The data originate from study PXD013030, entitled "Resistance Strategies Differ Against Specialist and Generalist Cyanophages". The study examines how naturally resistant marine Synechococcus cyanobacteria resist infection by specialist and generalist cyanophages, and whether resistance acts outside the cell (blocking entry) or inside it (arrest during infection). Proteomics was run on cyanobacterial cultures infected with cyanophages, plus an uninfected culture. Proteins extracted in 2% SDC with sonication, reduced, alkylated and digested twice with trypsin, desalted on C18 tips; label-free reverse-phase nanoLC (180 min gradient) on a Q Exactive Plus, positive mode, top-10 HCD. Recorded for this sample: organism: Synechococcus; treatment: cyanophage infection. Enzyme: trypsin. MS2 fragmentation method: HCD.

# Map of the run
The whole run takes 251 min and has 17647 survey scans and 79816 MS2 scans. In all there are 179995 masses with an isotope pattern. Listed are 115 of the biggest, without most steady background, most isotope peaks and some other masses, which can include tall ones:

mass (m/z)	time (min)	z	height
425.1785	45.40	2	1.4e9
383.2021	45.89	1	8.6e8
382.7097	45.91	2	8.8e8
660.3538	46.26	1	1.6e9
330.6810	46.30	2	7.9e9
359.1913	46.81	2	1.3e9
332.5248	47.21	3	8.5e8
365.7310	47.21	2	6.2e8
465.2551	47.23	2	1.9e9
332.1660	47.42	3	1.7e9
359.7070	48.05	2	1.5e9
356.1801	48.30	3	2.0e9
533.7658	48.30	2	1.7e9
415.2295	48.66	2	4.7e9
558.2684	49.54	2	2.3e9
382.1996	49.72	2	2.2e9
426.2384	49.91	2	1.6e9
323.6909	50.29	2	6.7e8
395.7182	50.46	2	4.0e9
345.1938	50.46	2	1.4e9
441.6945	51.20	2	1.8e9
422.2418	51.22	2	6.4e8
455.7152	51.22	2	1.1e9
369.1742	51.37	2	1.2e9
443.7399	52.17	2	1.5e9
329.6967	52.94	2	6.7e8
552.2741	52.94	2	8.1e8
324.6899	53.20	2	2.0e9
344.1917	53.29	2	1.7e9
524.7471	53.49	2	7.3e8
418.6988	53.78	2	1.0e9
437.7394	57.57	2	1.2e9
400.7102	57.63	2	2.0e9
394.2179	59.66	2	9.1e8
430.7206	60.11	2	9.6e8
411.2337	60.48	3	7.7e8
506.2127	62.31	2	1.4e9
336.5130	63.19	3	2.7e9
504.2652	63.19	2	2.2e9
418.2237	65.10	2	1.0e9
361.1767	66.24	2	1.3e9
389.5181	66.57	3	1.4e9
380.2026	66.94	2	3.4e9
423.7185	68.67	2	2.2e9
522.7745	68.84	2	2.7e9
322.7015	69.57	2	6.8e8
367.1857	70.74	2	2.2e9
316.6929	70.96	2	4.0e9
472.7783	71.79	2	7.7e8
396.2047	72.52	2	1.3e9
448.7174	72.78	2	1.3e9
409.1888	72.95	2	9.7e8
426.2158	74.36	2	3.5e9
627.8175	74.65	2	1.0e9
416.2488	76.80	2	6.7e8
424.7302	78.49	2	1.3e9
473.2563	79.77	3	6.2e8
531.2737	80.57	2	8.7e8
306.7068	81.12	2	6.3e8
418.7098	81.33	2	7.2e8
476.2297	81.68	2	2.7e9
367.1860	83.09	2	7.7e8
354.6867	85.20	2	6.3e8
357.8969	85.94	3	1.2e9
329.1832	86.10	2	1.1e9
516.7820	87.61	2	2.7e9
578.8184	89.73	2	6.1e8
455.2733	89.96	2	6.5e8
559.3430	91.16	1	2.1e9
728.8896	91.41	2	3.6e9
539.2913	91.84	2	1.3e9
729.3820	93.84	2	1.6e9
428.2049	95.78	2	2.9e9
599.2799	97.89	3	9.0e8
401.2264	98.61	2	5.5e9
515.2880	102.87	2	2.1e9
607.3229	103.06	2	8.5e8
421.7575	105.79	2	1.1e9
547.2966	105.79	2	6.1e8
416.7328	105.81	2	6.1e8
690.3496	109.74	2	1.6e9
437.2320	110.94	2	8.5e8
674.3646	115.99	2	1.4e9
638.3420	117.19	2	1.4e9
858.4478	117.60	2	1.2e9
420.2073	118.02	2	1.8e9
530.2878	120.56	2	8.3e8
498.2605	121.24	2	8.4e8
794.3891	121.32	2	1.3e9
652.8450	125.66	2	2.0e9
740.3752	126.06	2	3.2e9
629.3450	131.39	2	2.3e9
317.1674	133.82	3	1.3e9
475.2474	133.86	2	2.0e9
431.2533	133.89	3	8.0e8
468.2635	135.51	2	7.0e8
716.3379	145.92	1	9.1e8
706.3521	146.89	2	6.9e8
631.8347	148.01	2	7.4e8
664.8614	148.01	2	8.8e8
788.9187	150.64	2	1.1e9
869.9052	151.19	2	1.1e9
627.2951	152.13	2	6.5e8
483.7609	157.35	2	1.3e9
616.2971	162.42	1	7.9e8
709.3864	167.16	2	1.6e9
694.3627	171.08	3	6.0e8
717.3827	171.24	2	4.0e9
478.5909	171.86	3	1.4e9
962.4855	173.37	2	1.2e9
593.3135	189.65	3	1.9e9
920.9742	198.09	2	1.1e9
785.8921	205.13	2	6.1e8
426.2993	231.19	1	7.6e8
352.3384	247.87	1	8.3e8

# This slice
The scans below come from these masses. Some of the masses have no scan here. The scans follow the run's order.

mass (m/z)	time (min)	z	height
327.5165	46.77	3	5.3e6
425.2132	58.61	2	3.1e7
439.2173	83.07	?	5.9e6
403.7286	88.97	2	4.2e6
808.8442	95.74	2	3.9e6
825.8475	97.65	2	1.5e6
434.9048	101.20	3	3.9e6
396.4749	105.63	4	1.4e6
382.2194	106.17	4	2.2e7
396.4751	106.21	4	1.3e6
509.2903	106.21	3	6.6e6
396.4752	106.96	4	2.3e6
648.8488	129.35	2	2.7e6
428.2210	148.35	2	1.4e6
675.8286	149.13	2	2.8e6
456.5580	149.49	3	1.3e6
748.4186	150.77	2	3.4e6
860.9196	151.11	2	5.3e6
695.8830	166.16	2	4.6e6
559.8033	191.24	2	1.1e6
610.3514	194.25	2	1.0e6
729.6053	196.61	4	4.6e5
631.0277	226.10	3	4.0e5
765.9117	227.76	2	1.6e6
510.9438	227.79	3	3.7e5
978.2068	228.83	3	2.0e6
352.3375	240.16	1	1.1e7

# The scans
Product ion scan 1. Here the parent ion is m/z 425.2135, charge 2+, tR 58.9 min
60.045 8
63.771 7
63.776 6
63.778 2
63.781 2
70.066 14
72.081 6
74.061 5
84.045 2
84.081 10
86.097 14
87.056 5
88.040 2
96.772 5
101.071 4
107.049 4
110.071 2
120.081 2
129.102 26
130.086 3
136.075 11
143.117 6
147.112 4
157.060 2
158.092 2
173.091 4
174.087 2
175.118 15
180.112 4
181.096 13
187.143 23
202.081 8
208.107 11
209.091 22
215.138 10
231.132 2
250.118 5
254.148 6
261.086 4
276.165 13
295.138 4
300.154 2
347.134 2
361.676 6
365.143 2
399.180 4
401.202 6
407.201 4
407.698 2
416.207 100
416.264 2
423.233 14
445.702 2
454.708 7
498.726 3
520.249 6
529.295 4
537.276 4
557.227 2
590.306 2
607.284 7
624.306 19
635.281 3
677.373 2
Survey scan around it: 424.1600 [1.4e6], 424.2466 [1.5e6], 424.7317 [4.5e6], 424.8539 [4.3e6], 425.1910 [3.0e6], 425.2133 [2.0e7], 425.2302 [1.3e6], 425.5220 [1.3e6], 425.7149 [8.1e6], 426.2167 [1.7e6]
Interpreted peaks: 60.045: immonium S; 70.066: immonium P; 74.061: immonium T; 84.045: immonium Q-NH3; 87.056: immonium N; 101.071: a1; 120.081: immonium F; 158.092: y1-NH3; 174.087: int SN-CO; 175.118: y1; 202.081: int SN; 208.107: b2-H2O; 209.091: b2-NH3; 276.165: y2; 295.138: b3-H2O; 416.207: parent-H2O^2+; 423.233: y3; 520.249: y4-NH3; 537.276: y4; 557.227: b5-NH3; 607.284: y5-NH3; 624.306: y5
Candidate peptides: {"QPSNFTR": "99%"}

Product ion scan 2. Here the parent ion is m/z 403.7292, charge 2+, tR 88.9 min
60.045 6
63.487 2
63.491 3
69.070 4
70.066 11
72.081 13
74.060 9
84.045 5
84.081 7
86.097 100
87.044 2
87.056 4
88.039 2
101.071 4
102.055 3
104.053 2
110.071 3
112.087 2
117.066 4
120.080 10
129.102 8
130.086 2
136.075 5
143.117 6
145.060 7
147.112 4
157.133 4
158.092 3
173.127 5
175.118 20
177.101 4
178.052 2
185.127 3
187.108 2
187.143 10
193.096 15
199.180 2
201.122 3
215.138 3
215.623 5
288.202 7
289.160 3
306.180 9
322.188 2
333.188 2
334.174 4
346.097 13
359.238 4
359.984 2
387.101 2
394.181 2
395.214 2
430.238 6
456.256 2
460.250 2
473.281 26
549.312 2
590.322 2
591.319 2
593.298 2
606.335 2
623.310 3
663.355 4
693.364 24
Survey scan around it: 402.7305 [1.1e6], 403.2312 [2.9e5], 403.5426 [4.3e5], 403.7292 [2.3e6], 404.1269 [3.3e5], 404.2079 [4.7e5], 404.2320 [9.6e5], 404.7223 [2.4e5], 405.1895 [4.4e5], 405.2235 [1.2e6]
Interpreted peaks: none made
Candidate peptides: unassigned

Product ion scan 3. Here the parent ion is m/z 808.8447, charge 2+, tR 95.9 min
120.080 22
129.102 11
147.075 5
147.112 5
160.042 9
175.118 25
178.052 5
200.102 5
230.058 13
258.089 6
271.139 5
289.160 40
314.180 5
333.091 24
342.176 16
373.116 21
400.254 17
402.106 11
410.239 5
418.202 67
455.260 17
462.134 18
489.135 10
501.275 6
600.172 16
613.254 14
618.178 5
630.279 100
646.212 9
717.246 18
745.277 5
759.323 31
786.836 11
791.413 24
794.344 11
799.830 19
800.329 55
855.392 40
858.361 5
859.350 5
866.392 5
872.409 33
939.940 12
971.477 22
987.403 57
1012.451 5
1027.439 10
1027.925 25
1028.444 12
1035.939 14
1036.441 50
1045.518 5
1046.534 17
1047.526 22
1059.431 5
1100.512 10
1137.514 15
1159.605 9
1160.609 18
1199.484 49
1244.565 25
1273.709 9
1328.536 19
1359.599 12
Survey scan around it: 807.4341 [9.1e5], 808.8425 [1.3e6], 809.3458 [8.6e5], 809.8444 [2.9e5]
Interpreted peaks: 175.118: y1; 258.089: b2-H2O; 289.160: y2; 373.116: b3; 418.202: y3; 613.254: y5-NH3; 630.279: y5; 646.212: b6; 745.277: b7; 759.323: y6; 799.830: parent-H2O^2+; 800.329: parent-NH3^2+; 858.361: b8; 872.409: y7; 971.477: y8; 987.403: b9; 1100.512: y9; 1199.484: b11; 1244.565: y11; 1328.536: b12
Candidate peptides: {"M(ox)QD(-h2o)GSEVLEPDENR": "25%"}

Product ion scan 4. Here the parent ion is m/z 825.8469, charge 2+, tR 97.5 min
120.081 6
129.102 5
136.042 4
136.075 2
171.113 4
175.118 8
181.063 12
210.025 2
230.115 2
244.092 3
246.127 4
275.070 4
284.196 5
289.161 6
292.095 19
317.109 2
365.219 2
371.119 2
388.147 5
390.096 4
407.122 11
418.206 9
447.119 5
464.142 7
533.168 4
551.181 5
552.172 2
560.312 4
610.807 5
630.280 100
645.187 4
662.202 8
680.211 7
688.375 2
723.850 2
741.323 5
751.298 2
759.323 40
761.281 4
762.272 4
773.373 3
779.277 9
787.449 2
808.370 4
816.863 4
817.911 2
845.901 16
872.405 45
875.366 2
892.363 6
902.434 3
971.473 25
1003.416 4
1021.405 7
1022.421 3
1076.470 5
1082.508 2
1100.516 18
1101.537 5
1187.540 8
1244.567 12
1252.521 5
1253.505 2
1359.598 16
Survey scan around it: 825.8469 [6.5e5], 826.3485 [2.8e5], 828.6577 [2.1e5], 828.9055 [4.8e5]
Interpreted peaks: 136.042: a1; 175.118: y1; 244.092: int QD; 275.070: b2-NH3; 289.161: y2; 292.095: b2; 388.147: int QDGS; 390.096: b3-NH3; 407.122: b3; 418.206: y3; 447.119: b4-NH3; 464.142: b4; 533.168: b5-H2O; 551.181: b5; 630.280: y5; 662.202: b6-H2O; 680.211: b6; 741.323: y6-H2O; 759.323: y6; 761.281: b7-H2O; 779.277: b7; 872.405: y7; 892.363: b8; 971.473: y8; 1021.405: b9; 1082.508: y9-H2O; 1100.516: y9; 1187.540: y10; 1244.567: y11; 1359.598: y12
Candidate peptides: {"M(diox)QDGSEVLEPDENR": "85%"}

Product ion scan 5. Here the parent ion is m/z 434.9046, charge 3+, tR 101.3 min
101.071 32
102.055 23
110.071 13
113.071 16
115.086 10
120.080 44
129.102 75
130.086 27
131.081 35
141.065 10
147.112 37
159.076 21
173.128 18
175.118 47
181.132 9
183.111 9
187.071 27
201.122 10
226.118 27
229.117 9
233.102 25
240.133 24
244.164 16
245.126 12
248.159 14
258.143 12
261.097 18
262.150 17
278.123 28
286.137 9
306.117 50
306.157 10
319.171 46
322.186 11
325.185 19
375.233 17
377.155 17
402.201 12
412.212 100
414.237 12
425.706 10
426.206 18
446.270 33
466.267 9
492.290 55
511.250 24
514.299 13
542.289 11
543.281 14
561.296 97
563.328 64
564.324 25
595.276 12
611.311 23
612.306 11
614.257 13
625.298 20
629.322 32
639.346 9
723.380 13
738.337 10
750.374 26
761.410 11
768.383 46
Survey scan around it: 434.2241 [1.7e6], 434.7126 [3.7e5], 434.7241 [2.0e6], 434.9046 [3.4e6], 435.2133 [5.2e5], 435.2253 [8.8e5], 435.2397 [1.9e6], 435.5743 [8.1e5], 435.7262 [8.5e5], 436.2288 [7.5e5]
Interpreted peaks: 101.071: immonium Q; 102.055: immonium E; 175.118: y1; 240.133: b2-H2O; 245.126: y2-NH3; 258.143: b2; 262.150: y2; 286.137: int EGV; 306.157: b6-H2O^2+; 375.233: y3; 414.237: b4; 446.270: y4; 514.299: a5; 542.289: b5; 543.281: y5-H2O; 561.296: y5; 611.311: b6-H2O; 629.322: b6; 761.410: y7
Candidate peptides: {"KEGVQSIDALSR": "99%"}

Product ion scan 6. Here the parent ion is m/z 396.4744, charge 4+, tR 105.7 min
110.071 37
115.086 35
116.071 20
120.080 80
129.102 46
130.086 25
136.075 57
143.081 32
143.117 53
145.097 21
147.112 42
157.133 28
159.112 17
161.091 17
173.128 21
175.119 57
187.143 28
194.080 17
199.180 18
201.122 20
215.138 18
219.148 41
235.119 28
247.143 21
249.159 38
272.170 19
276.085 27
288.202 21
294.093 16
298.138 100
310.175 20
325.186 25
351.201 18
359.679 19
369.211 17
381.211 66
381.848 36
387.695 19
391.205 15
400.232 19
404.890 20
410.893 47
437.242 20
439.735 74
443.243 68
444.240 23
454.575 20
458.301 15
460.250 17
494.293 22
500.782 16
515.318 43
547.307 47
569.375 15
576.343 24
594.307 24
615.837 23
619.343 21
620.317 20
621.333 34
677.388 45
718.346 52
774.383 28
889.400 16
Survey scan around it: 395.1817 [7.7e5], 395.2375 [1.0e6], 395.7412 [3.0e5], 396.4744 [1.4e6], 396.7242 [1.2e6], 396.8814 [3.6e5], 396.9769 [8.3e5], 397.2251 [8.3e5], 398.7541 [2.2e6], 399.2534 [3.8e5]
Interpreted peaks: 110.071: immonium H; 115.086: a2; 143.081: b2; 175.119: y1; 272.170: y2; 400.232: y3; 410.893: y10^3+; 443.243: y11^3+; 547.307: y9^2+; 594.307: y4; 615.837: y10^2+; 621.333: int PHSSIV
Candidate peptides: {"AALPHSSIVLH(cam)QPR": "90%"}

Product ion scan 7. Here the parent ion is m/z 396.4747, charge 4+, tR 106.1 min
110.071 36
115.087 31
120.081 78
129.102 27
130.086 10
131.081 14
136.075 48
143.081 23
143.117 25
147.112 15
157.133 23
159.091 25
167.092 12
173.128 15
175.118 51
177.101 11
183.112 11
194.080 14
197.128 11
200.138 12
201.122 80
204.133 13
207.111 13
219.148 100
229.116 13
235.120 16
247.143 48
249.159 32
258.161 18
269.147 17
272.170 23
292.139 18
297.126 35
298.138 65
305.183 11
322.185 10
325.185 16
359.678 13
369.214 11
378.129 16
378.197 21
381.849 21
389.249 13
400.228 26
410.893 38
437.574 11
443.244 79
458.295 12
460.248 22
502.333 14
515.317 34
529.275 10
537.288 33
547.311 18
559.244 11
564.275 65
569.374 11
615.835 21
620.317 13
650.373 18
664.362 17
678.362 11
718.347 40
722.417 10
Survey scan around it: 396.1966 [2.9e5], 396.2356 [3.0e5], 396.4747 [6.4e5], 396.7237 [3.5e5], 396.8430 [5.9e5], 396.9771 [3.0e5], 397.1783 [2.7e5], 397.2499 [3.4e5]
Interpreted peaks: 110.071: immonium H; 115.087: a2; 143.081: b2; 175.118: y1; 269.147: y4^2+; 272.170: y2; 400.228: y3; 410.893: y10^3+; 443.244: y11^3+; 537.288: y4; 615.835: y10^2+; 650.373: y5; 664.362: y11^2+
Candidate peptides: {"AALPH(cam)SSIVLHQPR": "45%"}

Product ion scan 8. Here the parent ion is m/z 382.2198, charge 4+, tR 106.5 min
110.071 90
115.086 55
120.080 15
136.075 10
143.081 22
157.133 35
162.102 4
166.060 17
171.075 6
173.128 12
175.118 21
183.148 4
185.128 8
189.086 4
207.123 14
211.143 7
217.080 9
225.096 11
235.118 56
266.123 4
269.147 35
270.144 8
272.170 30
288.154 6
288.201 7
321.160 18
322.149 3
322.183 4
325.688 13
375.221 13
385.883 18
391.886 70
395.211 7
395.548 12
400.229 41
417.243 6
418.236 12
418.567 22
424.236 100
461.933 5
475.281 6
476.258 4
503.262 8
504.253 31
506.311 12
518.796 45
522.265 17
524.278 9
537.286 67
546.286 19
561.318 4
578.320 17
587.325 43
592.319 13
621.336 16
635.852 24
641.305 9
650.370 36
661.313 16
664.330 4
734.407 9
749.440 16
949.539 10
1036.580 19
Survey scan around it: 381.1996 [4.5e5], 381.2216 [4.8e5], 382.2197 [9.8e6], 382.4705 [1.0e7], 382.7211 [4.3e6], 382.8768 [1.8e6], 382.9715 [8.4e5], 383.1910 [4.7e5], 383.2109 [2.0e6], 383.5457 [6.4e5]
Compared with scan 6, this peptide measures about 57.02 Da lighter. Recurring here: that scan's b2, y1, y2 and y3. Moved by the same mass, divided by the ion's charge: scan 6's y4 to 537.286, y9^2+ to 518.796, y10^2+ to 587.325, y10^3+ to 391.886, y11^3+ to 424.236.
Interpreted peaks: 110.071: immonium H; 115.086: a2; 143.081: b2; 157.133: int AL-CO; 175.118: y1; 183.148: int LP-CO; 185.128: int AL; 207.123: int PH-CO; 211.143: int LP; 225.096: int HS; 235.118: int PH; 266.123: int HQ; 269.147: y4^2+; 270.144: int SSI-H2O; 272.170: y2; 288.154: int SSI; 322.149: int PHS; 325.688: y5^2+; 375.221: y6^2+; 391.886: y10^3+; 400.229: y3; 424.236: y11^3+; 461.933: y12^3+; 475.281: y8^2+; 476.258: int LHQP; 518.796: y9^2+; 522.265: int PHSSI; 537.286: y4; 578.320: y10-H2O^2+; 587.325: y10^2+; 621.336: int PHSSIV; 635.852: y11^2+; 650.370: y5; 749.440: y6; 1036.580: y9
Candidate peptides: {"AALPHSSIVLHQPR": "99%"}

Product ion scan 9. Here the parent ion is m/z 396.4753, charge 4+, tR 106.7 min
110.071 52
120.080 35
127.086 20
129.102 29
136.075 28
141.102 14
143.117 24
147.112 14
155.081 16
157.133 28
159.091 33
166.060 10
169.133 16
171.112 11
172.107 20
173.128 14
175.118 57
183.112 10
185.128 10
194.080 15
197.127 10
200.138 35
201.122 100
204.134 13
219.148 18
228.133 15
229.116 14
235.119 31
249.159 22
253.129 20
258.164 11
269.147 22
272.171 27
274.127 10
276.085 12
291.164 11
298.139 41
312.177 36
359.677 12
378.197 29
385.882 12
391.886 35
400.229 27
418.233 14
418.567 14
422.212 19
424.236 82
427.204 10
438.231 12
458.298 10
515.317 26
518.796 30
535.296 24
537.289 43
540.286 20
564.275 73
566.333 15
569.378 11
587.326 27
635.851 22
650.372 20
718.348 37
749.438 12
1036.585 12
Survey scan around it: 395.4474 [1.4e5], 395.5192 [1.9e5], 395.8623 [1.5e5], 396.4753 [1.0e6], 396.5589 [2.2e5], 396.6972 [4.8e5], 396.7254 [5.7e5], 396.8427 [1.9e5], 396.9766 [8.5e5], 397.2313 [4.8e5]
The same precursor as scan 6. A modification may sit on another residue here, which would move the fragments between the two sites. Shared peaks include scan 6's y1, y2 and y3.
Interpreted peaks: 110.071: immonium H; 172.107: a2; 175.118: y1; 269.147: y4^2+; 272.171: y2; 391.886: y10^3+; 400.229: y3; 424.236: y11^3+; 518.796: y9^2+; 537.289: y4; 587.326: y10^2+; 635.851: y11^2+; 650.372: y5; 749.438: y6; 1036.585: y9
Candidate peptides: {"(cam)-AALPHSSIVLHQPR": "70%"}

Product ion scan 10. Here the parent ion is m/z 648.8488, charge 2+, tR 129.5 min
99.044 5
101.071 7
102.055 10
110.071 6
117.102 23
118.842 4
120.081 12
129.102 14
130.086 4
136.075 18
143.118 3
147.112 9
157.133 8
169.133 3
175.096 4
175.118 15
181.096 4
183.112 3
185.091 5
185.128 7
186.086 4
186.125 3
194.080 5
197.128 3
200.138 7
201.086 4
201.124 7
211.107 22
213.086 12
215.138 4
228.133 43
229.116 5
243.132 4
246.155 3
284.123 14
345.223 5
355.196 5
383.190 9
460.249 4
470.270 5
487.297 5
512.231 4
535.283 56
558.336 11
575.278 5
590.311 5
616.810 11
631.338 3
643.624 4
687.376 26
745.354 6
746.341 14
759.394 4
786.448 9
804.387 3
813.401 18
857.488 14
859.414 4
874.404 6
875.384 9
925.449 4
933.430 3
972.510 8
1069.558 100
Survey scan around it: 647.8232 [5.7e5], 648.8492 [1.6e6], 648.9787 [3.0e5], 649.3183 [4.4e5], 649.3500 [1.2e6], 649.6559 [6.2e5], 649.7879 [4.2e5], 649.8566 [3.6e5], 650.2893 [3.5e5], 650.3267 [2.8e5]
Interpreted peaks: 101.071: immonium Q; 102.055: immonium E; 157.133: int AI-CO; 175.118: y1; 185.091: int PD-CO; 185.128: int AI; 200.138: a2; 201.086: int EA; 201.124: int VE-CO; 211.107: b2-NH3; 213.086: int PD; 228.133: b2; 229.116: int VE; 284.123: int PDA; 383.190: int PDAV; 470.270: y4-NH3; 487.297: y4; 512.231: int PDAVE; 535.283: y10^2+; 558.336: y5; 590.311: y11-H2O^2+; 687.376: y6; 786.448: y7; 857.488: y8; 972.510: y9; 1069.558: y10
Candidate peptides: {"VQPDAVEAAIQR": "99%"}

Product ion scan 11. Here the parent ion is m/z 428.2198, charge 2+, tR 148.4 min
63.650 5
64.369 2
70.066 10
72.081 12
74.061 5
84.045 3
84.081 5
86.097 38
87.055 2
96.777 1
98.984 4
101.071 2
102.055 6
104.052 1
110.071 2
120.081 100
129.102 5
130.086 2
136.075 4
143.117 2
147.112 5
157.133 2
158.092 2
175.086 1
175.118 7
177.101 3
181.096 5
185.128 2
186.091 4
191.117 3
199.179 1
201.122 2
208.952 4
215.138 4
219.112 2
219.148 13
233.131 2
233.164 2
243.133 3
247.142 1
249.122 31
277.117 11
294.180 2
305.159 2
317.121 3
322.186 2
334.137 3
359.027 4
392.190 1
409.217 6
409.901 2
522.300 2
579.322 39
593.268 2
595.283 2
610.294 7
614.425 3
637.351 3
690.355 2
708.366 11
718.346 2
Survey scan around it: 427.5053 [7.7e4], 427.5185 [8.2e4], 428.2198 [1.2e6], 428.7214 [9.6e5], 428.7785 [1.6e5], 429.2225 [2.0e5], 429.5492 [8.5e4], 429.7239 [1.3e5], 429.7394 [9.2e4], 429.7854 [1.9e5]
Interpreted peaks: 84.045: immonium E-H2O; 86.097: immonium L/I; 102.055: immonium E; 120.081: immonium F; 158.092: y1-NH3; 175.118: y1; 201.122: int LS; 249.122: a2; 277.117: b2; 305.159: y2-NH3; 322.186: y2; 334.137: b3; 392.190: y3-NH3; 409.217: y3; 522.300: y4; 579.322: y5; 690.355: y6-H2O; 708.366: y6
Candidate peptides: {"FEGLSFR": "99%"}

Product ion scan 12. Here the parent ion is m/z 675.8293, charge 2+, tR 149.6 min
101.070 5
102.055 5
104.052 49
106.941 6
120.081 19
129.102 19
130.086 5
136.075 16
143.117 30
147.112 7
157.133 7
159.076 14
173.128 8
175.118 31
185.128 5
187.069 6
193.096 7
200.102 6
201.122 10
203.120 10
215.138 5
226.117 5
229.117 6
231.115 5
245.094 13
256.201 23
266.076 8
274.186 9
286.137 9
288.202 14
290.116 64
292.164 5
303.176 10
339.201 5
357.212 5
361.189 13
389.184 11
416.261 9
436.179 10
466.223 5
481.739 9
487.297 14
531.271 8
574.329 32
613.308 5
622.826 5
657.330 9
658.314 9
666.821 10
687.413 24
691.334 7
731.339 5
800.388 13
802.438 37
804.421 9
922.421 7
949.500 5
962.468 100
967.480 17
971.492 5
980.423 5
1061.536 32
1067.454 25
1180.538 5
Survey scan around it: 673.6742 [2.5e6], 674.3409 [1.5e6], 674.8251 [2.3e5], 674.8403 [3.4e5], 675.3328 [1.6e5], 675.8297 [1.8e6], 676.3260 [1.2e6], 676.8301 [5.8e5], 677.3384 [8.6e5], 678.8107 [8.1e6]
Interpreted peaks: 101.070: immonium Q; 104.052: immonium M; 157.133: int AL-CO; 159.076: b2; 173.128: int LS-CO; 175.118: y1; 185.128: int AL; 201.122: int LS; 203.120: int MV-CO; 229.117: int DL; 231.115: int MV; 290.116: b3; 303.176: y2; 361.189: a4; 389.184: b4; 416.261: y3; 481.739: y8^2+; 487.297: y4; 531.271: y9^2+; 574.329: y5; 666.821: parent-H2O^2+; 687.413: y6; 802.438: y7; 962.468: y8; 1061.536: y9
Candidate peptides: {"TGMVC(cam)DLSALQR": "99%"}

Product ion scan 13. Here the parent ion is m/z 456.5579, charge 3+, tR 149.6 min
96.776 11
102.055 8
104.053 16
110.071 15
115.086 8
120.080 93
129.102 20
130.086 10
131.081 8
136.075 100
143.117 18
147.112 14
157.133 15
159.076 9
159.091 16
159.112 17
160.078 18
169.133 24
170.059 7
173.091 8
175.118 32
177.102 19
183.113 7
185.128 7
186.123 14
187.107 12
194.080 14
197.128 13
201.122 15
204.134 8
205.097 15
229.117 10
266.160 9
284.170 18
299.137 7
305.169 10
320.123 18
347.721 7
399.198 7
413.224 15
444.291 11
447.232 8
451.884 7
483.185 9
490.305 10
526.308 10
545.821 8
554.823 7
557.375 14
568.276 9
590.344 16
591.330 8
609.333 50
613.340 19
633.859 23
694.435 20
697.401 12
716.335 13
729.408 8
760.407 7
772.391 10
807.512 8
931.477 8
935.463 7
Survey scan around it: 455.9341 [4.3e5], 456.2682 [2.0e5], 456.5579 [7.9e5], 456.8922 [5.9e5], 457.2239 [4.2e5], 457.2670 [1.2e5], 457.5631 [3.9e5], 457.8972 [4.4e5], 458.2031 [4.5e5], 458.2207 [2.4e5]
Interpreted peaks: 110.071: immonium H; 120.080: immonium F; 129.102: y1-H2O; 130.086: y1-NH3; 136.075: immonium Y; 147.112: y1; 201.122: a2; 229.117: b2; 266.160: y2-H2O; 284.170: y2; 305.169: y5^2+; 320.123: int DGF; 399.198: y3; 483.185: int DGFY; 591.330: y5-H2O; 609.333: y5; 772.391: y6; 935.463: y7
Candidate peptides: {"LDGFYYPIDHK": "99%"}
Probably mixed in: VSAETALHLAVVR (3+), giving 175.118: y1; 187.107: b2; 444.291: y4; 557.375: y5; 694.435: y6; 807.512: y7

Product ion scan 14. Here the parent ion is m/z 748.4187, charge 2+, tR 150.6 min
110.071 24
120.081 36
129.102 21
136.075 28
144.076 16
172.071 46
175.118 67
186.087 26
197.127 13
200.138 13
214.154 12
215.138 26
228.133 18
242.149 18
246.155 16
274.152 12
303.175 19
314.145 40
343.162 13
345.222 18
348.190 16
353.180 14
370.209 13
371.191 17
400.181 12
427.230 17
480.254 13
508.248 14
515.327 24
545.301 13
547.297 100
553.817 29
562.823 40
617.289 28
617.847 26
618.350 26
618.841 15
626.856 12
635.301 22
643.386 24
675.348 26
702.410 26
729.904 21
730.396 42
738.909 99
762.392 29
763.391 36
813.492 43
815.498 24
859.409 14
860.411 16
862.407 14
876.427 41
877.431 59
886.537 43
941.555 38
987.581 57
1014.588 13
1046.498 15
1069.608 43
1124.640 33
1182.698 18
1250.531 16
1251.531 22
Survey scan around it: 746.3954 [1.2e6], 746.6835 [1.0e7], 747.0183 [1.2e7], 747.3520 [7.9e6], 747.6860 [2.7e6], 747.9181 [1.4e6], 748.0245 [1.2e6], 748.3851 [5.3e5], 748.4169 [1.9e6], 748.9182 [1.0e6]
Interpreted peaks: 175.118: y1; 186.087: b2; 246.155: y2; 314.145: b3; 345.222: y3; 370.209: int QQL; 427.230: b4; 515.327: y5; 643.386: y6; 813.492: y8; 941.555: y9; 1069.608: y10; 1182.698: y11
Candidate peptides: {"GQQLQQGIQGLVAR": "99%"}

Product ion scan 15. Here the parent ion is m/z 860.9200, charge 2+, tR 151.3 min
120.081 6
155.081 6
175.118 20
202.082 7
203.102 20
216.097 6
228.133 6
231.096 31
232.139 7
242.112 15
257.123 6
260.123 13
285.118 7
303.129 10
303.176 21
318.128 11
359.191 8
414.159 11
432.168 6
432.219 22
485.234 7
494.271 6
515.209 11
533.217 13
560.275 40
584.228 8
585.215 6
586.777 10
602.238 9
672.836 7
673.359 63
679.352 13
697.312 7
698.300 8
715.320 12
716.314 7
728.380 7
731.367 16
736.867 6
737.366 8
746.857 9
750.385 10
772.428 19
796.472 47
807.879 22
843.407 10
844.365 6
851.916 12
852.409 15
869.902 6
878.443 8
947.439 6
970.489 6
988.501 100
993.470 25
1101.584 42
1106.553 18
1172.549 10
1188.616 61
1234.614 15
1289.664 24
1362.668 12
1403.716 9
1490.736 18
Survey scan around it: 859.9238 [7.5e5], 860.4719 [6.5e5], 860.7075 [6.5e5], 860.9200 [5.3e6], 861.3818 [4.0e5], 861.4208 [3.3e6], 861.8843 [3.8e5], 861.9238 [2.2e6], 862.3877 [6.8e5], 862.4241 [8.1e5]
Interpreted peaks: 175.118: y1; 202.082: int SN; 203.102: a2; 216.097: int NT; 231.096: b2; 285.118: int SNT-H2O; 303.129: int SNT; 303.176: y2; 318.128: b3; 414.159: b4-H2O; 432.168: b4; 432.219: y3; 515.209: b5-H2O; 533.217: b5; 560.275: y4; 602.238: b6-H2O; 673.359: y5; 715.320: b7-H2O; 736.867: y13-H2O^2+; 737.366: y13-NH3^2+; 772.428: y6; 844.365: b8-H2O; 851.916: parent-H2O^2+; 852.409: parent-NH3^2+; 970.489: y8-H2O; 988.501: y8; 1101.584: y9; 1188.616: y10; 1289.664: y11; 1403.716: y12; 1490.736: y13
Candidate peptides: {"TESNTSIESVLQEQR": "99%"}

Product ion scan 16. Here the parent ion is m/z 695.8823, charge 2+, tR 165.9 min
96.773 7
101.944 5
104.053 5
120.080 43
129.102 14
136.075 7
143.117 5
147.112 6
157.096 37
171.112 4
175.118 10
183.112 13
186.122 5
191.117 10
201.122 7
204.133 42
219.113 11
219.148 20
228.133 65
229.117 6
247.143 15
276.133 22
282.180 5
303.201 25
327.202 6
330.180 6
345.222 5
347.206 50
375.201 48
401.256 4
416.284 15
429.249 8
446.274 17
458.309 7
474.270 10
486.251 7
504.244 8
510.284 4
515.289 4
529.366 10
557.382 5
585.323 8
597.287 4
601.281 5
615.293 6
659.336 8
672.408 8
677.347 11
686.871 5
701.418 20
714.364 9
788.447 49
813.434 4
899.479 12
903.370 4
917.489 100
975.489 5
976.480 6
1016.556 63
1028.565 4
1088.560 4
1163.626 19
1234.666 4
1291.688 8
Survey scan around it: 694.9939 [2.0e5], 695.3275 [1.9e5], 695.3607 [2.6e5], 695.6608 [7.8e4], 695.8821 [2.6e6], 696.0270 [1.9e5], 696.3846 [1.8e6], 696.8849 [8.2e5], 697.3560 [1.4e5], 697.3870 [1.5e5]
Interpreted peaks: 120.080: immonium F; 129.102: a2; 147.112: y1; 157.096: b2; 186.122: y2-H2O; 191.117: int AF-CO; 201.122: int VE-CO; 204.133: y2; 219.113: int AF; 219.148: int FV-CO; 228.133: b3; 229.117: int VE; 247.143: int FV; 276.133: int GAF; 303.201: y3; 347.206: a4; 375.201: b4; 416.284: y4; 446.274: a5; 474.270: b5; 529.366: y5; 686.871: parent-H2O^2+; 701.418: y7; 788.447: y8; 899.479: y9-H2O; 917.489: y9; 1016.556: y10; 1088.560: b11; 1163.626: y11; 1234.666: y12; 1291.688: y13
Candidate peptides: {"VGAFVESGDILVGK": "99%"}

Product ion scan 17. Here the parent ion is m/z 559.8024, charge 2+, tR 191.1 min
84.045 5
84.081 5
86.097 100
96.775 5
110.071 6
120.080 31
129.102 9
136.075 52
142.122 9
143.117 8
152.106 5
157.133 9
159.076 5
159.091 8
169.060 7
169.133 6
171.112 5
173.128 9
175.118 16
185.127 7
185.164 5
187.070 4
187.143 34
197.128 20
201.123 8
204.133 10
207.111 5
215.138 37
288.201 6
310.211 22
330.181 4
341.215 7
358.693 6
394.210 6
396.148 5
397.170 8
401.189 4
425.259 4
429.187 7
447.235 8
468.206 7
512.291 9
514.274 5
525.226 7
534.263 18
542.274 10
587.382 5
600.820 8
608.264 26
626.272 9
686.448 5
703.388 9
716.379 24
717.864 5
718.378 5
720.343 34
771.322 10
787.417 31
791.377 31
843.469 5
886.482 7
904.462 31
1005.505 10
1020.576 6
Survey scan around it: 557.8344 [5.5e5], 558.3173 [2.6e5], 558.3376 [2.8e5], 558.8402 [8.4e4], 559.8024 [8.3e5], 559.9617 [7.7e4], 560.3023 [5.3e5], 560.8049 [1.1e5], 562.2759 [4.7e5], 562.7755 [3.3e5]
Interpreted peaks: 84.081: immonium K-NH3; 86.097: immonium L/I; 129.102: y1-H2O; 157.133: int LA-CO; 159.091: immonium W; 185.127: int LA; 187.143: a2; 197.128: b2-H2O; 204.133: y2; 215.138: b2; 310.211: b3-H2O; 447.235: y4; 534.263: y5; 720.343: y6; 791.377: y7; 904.462: y8; 1005.505: y9
Candidate peptides: {"LTLAWSGWGK": "99%"}

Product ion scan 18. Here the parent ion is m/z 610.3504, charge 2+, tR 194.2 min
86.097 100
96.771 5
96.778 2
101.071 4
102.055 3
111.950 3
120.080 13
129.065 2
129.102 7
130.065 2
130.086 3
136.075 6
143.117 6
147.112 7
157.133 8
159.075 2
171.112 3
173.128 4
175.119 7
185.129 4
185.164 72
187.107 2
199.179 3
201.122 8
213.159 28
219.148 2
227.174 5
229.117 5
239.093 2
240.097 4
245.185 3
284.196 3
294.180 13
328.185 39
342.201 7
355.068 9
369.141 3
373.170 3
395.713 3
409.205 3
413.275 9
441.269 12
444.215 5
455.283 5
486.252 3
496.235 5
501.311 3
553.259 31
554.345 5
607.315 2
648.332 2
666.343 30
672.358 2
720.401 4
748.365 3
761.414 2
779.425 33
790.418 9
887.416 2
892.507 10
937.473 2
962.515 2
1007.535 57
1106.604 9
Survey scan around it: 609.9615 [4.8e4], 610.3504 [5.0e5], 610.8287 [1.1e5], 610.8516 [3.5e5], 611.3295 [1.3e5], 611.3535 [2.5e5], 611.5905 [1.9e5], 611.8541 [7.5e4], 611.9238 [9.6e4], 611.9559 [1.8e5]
Interpreted peaks: 86.097: immonium L/I; 120.080: immonium F; 129.102: y1-H2O; 130.086: y1-NH3; 143.117: int LG-CO; 147.112: y1; 171.112: int LG; 185.164: a2; 199.179: int IL-CO; 201.122: int DI-CO; 213.159: b2; 227.174: int IL; 229.117: int DI; 284.196: int LLG; 294.180: y2; 328.185: b3; 342.201: int DIL; 373.170: int LGSD; 409.205: y3; 413.275: a4; 441.269: b4; 455.283: int DILL; 496.235: y4; 553.259: y5; 648.332: y6-H2O; 666.343: y6; 761.414: y7-H2O; 779.425: y7; 892.507: y8; 1007.535: y9; 1106.604: y10
Candidate peptides: {"IVDILLGSDFK": "99%"}

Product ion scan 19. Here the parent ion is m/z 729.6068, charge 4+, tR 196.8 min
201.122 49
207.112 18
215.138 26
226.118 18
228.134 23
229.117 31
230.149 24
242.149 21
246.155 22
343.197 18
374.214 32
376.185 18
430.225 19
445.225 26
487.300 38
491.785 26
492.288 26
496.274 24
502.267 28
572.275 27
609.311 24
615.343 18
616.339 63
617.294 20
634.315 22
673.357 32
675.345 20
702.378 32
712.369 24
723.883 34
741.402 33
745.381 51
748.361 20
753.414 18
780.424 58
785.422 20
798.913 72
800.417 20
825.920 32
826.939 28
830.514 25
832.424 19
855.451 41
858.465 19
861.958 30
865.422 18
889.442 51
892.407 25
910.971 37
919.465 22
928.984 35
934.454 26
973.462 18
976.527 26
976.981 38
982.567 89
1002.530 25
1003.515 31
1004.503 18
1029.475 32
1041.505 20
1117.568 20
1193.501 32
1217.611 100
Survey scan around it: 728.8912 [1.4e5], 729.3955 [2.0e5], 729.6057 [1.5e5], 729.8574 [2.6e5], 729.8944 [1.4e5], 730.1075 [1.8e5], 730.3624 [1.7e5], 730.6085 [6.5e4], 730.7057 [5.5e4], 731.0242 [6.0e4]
Interpreted peaks: 201.122: int DL-CO; 215.138: int LT; 226.118: b2-H2O; 229.117: int DL; 230.149: int TK; 242.149: int LQ; 246.155: y2; 343.197: b3; 374.214: y3; 376.185: int FDL; 430.225: b4; 487.300: y4; 609.311: y10^2+; 616.339: y5; 617.294: b6-NH3; 634.315: b6; 673.357: y11^2+; 723.883: y12^2+; 745.381: y6; 748.361: b7; 780.424: y13^2+; 858.465: y7; 861.958: y14^2+; 892.407: b9; 919.465: y15^2+; 976.981: y16^2+; 1029.475: b19^2+; 1193.501: b12; 1217.611: y10
Candidate peptides: {"DKVSGFNSGADDYLTKPFDLEELQAR": "99%"}

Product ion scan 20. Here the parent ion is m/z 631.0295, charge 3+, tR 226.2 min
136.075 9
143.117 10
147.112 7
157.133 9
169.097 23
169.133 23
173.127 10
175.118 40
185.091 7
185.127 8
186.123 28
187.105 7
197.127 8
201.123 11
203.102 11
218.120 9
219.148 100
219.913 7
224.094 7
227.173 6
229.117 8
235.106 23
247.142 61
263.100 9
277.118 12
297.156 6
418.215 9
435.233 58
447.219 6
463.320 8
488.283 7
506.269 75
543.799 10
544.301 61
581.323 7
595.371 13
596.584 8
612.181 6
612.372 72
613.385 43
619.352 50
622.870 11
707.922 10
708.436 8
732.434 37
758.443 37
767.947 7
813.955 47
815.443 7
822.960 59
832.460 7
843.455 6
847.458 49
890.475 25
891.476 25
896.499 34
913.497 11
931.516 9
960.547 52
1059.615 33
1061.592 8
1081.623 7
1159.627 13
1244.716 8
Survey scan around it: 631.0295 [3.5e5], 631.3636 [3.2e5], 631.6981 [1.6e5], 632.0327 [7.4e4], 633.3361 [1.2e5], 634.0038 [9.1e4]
Interpreted peaks: 136.075: immonium Y; 157.133: int LA-CO; 169.097: int AP; 175.118: y1; 185.127: int LA; 201.123: int ID-CO; 218.120: y3^2+; 219.148: a2; 227.173: int LL; 229.117: int ID; 247.142: b2; 277.118: int FE; 435.233: y3; 506.269: y4; 619.352: y5; 622.870: y10^2+; 707.922: y12^2+; 732.434: y6; 758.443: y13^2+; 813.955: y14-H2O^2+; 822.960: y14^2+; 832.460: b7; 847.458: y7; 896.499: y15^2+; 913.497: b8-H2O; 931.516: b8; 960.547: y8; 1059.615: y9; 1159.627: b10; 1244.716: y10
Candidate peptides: {"VFETGIK(cam)VIDLLAPYR": "90%"}

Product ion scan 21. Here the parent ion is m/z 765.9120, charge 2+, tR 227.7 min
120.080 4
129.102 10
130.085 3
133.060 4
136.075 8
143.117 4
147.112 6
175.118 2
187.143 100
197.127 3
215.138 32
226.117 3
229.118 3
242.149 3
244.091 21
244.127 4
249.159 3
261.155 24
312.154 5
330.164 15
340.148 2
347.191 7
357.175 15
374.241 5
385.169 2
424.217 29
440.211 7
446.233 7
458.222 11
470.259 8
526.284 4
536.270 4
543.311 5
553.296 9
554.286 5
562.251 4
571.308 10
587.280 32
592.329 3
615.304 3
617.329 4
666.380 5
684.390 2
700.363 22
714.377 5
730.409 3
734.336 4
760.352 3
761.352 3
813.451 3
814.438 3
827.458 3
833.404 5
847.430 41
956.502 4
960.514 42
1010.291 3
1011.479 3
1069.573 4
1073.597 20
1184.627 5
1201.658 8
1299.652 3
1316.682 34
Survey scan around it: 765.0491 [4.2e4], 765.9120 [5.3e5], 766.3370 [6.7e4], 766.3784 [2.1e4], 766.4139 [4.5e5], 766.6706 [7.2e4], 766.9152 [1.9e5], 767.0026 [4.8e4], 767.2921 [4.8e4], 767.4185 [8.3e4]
Interpreted peaks: 120.080: immonium F; 129.102: y1-H2O; 130.085: y1-NH3; 136.075: immonium Y; 147.112: y1; 187.143: a2; 197.127: b2-H2O; 215.138: b2; 229.118: int LD; 242.149: int QL; 244.091: int DQ; 244.127: y2-NH3; 261.155: y2; 312.154: b3-H2O; 330.164: b3; 357.175: int LDQ; 374.241: int LLF; 424.217: y3; 440.211: b4-H2O; 458.222: b4; 470.259: int LDQL; 543.311: a5; 553.296: b5-H2O; 571.308: b5; 587.280: y4; 666.380: b6-H2O; 684.390: b6; 700.363: y5; 813.451: b7-H2O; 814.438: b7-NH3; 847.430: y6; 960.514: y7; 1073.597: y8; 1184.627: y9-NH3; 1201.658: y9; 1299.652: y10-NH3; 1316.682: y10
Candidate peptides: {"TLDQLLFLYYNK": "99%"}

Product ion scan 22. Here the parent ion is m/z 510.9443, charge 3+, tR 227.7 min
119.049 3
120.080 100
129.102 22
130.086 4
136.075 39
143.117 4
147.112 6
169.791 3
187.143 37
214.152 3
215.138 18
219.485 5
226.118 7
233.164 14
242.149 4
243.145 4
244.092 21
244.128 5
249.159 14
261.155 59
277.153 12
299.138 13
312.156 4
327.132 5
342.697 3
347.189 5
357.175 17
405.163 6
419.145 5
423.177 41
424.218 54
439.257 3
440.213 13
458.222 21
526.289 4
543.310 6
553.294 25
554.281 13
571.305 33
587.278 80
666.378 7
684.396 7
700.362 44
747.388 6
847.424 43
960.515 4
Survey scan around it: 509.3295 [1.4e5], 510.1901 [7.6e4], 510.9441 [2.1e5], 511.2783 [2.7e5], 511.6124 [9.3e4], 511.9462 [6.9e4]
Same neutral mass as scan 21, at another charge and at about the same time. The peaks in common include scan 21's b6, y1, y2, y3, y4, y5, y6 and y7.
Interpreted peaks: 120.080: immonium F; 129.102: y1-H2O; 130.086: y1-NH3; 136.075: immonium Y; 147.112: y1; 187.143: a2; 214.152: int QL-CO; 215.138: b2; 242.149: int QL; 243.145: y2-H2O; 244.092: int DQ; 244.128: y2-NH3; 249.159: int LY-CO; 261.155: y2; 277.153: int LY; 299.138: int YY-CO; 312.156: b3-H2O; 327.132: int YY; 357.175: int LDQ; 424.218: y3; 440.213: b4-H2O; 458.222: b4; 543.310: a5; 553.294: b5-H2O; 554.281: b5-NH3; 571.305: b5; 587.278: y4; 666.378: b6-H2O; 684.396: b6; 700.362: y5; 847.424: y6; 960.515: y7
Candidate peptides: {"TLDQLLFLYYNK": "99%"}

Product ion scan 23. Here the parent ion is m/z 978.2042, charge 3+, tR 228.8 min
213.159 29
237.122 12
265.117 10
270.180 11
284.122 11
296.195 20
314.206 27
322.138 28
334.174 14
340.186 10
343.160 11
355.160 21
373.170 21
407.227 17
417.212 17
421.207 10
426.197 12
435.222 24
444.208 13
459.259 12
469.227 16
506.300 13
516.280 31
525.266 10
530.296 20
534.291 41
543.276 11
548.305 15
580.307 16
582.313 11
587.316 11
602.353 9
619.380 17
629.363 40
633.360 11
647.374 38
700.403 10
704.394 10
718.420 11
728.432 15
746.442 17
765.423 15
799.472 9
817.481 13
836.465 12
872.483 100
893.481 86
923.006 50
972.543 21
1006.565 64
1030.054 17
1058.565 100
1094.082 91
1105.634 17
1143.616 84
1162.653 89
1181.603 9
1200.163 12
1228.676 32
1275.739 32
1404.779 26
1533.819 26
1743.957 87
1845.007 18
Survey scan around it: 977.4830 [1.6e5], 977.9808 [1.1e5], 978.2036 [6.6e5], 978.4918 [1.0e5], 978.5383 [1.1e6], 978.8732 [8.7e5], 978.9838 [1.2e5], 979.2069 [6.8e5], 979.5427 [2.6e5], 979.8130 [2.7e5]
Interpreted peaks: 213.159: b2; 237.122: int TY-CO; 265.117: int TY; 270.180: int GIV; 296.195: b3-H2O; 314.206: b3; 322.138: int TYG; 334.174: int YGI; 340.186: int PIE; 343.160: int VAGD; 373.170: int GDVT; 421.207: int VTYG; 435.222: int TYGI; 459.259: b4-H2O; 469.227: int PIEE; 516.280: b5-H2O; 534.291: b5; 580.307: y4; 582.313: int PIEEI; 619.380: a6; 629.363: b6-H2O; 647.374: b6; 728.432: b7-H2O; 746.442: b7; 765.423: y5; 799.472: b8-H2O; 817.481: b8; 836.465: y6; 872.483: y15^2+; 893.481: y7; 923.006: y16^2+; 972.543: y17^2+; 1006.565: y8; 1030.054: y18^2+; 1058.565: y19^2+; 1094.082: y20^2+; 1105.634: y9; 1143.616: y21^2+; 1162.653: y10; 1200.163: y22^2+; 1228.676: y23^2+; 1275.739: y11; 1404.779: y12; 1533.819: y13; 1743.957: y15; 1845.007: y16
Candidate peptides: {"LVTYGIVAGDVTPIEEIGVIGAK(cam)ELYR": "90%"}

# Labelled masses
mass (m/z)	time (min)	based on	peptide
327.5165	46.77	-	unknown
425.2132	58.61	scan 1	QPSNFTR
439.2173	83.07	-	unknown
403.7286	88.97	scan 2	unknown
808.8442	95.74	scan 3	M(ox)QD(-h2o)GSEVLEPDENR (only a guess)
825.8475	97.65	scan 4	M(diox)QDGSEVLEPDENR
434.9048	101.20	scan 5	KEGVQSIDALSR
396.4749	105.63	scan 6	AALPHSSIVLH(cam)QPR
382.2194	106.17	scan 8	AALPHSSIVLHQPR
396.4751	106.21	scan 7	AALPH(cam)SSIVLHQPR (only a guess)
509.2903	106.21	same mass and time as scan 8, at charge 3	AALPHSSIVLHQPR
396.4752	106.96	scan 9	(cam)-AALPHSSIVLHQPR (uncertain)
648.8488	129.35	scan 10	VQPDAVEAAIQR
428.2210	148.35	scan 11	FEGLSFR
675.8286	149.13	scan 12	TGMVC(cam)DLSALQR
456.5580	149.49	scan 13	LDGFYYPIDHK
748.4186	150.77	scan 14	GQQLQQGIQGLVAR
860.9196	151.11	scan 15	TESNTSIESVLQEQR
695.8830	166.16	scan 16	VGAFVESGDILVGK
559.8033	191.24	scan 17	LTLAWSGWGK
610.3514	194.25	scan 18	IVDILLGSDFK
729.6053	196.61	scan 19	DKVSGFNSGADDYLTKPFDLEELQAR
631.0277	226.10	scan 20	VFETGIK(cam)VIDLLAPYR
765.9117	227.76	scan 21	TLDQLLFLYYNK
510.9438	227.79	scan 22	TLDQLLFLYYNK
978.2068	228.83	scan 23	LVTYGIVAGDVTPIEEIGVIGAK(cam)ELYR
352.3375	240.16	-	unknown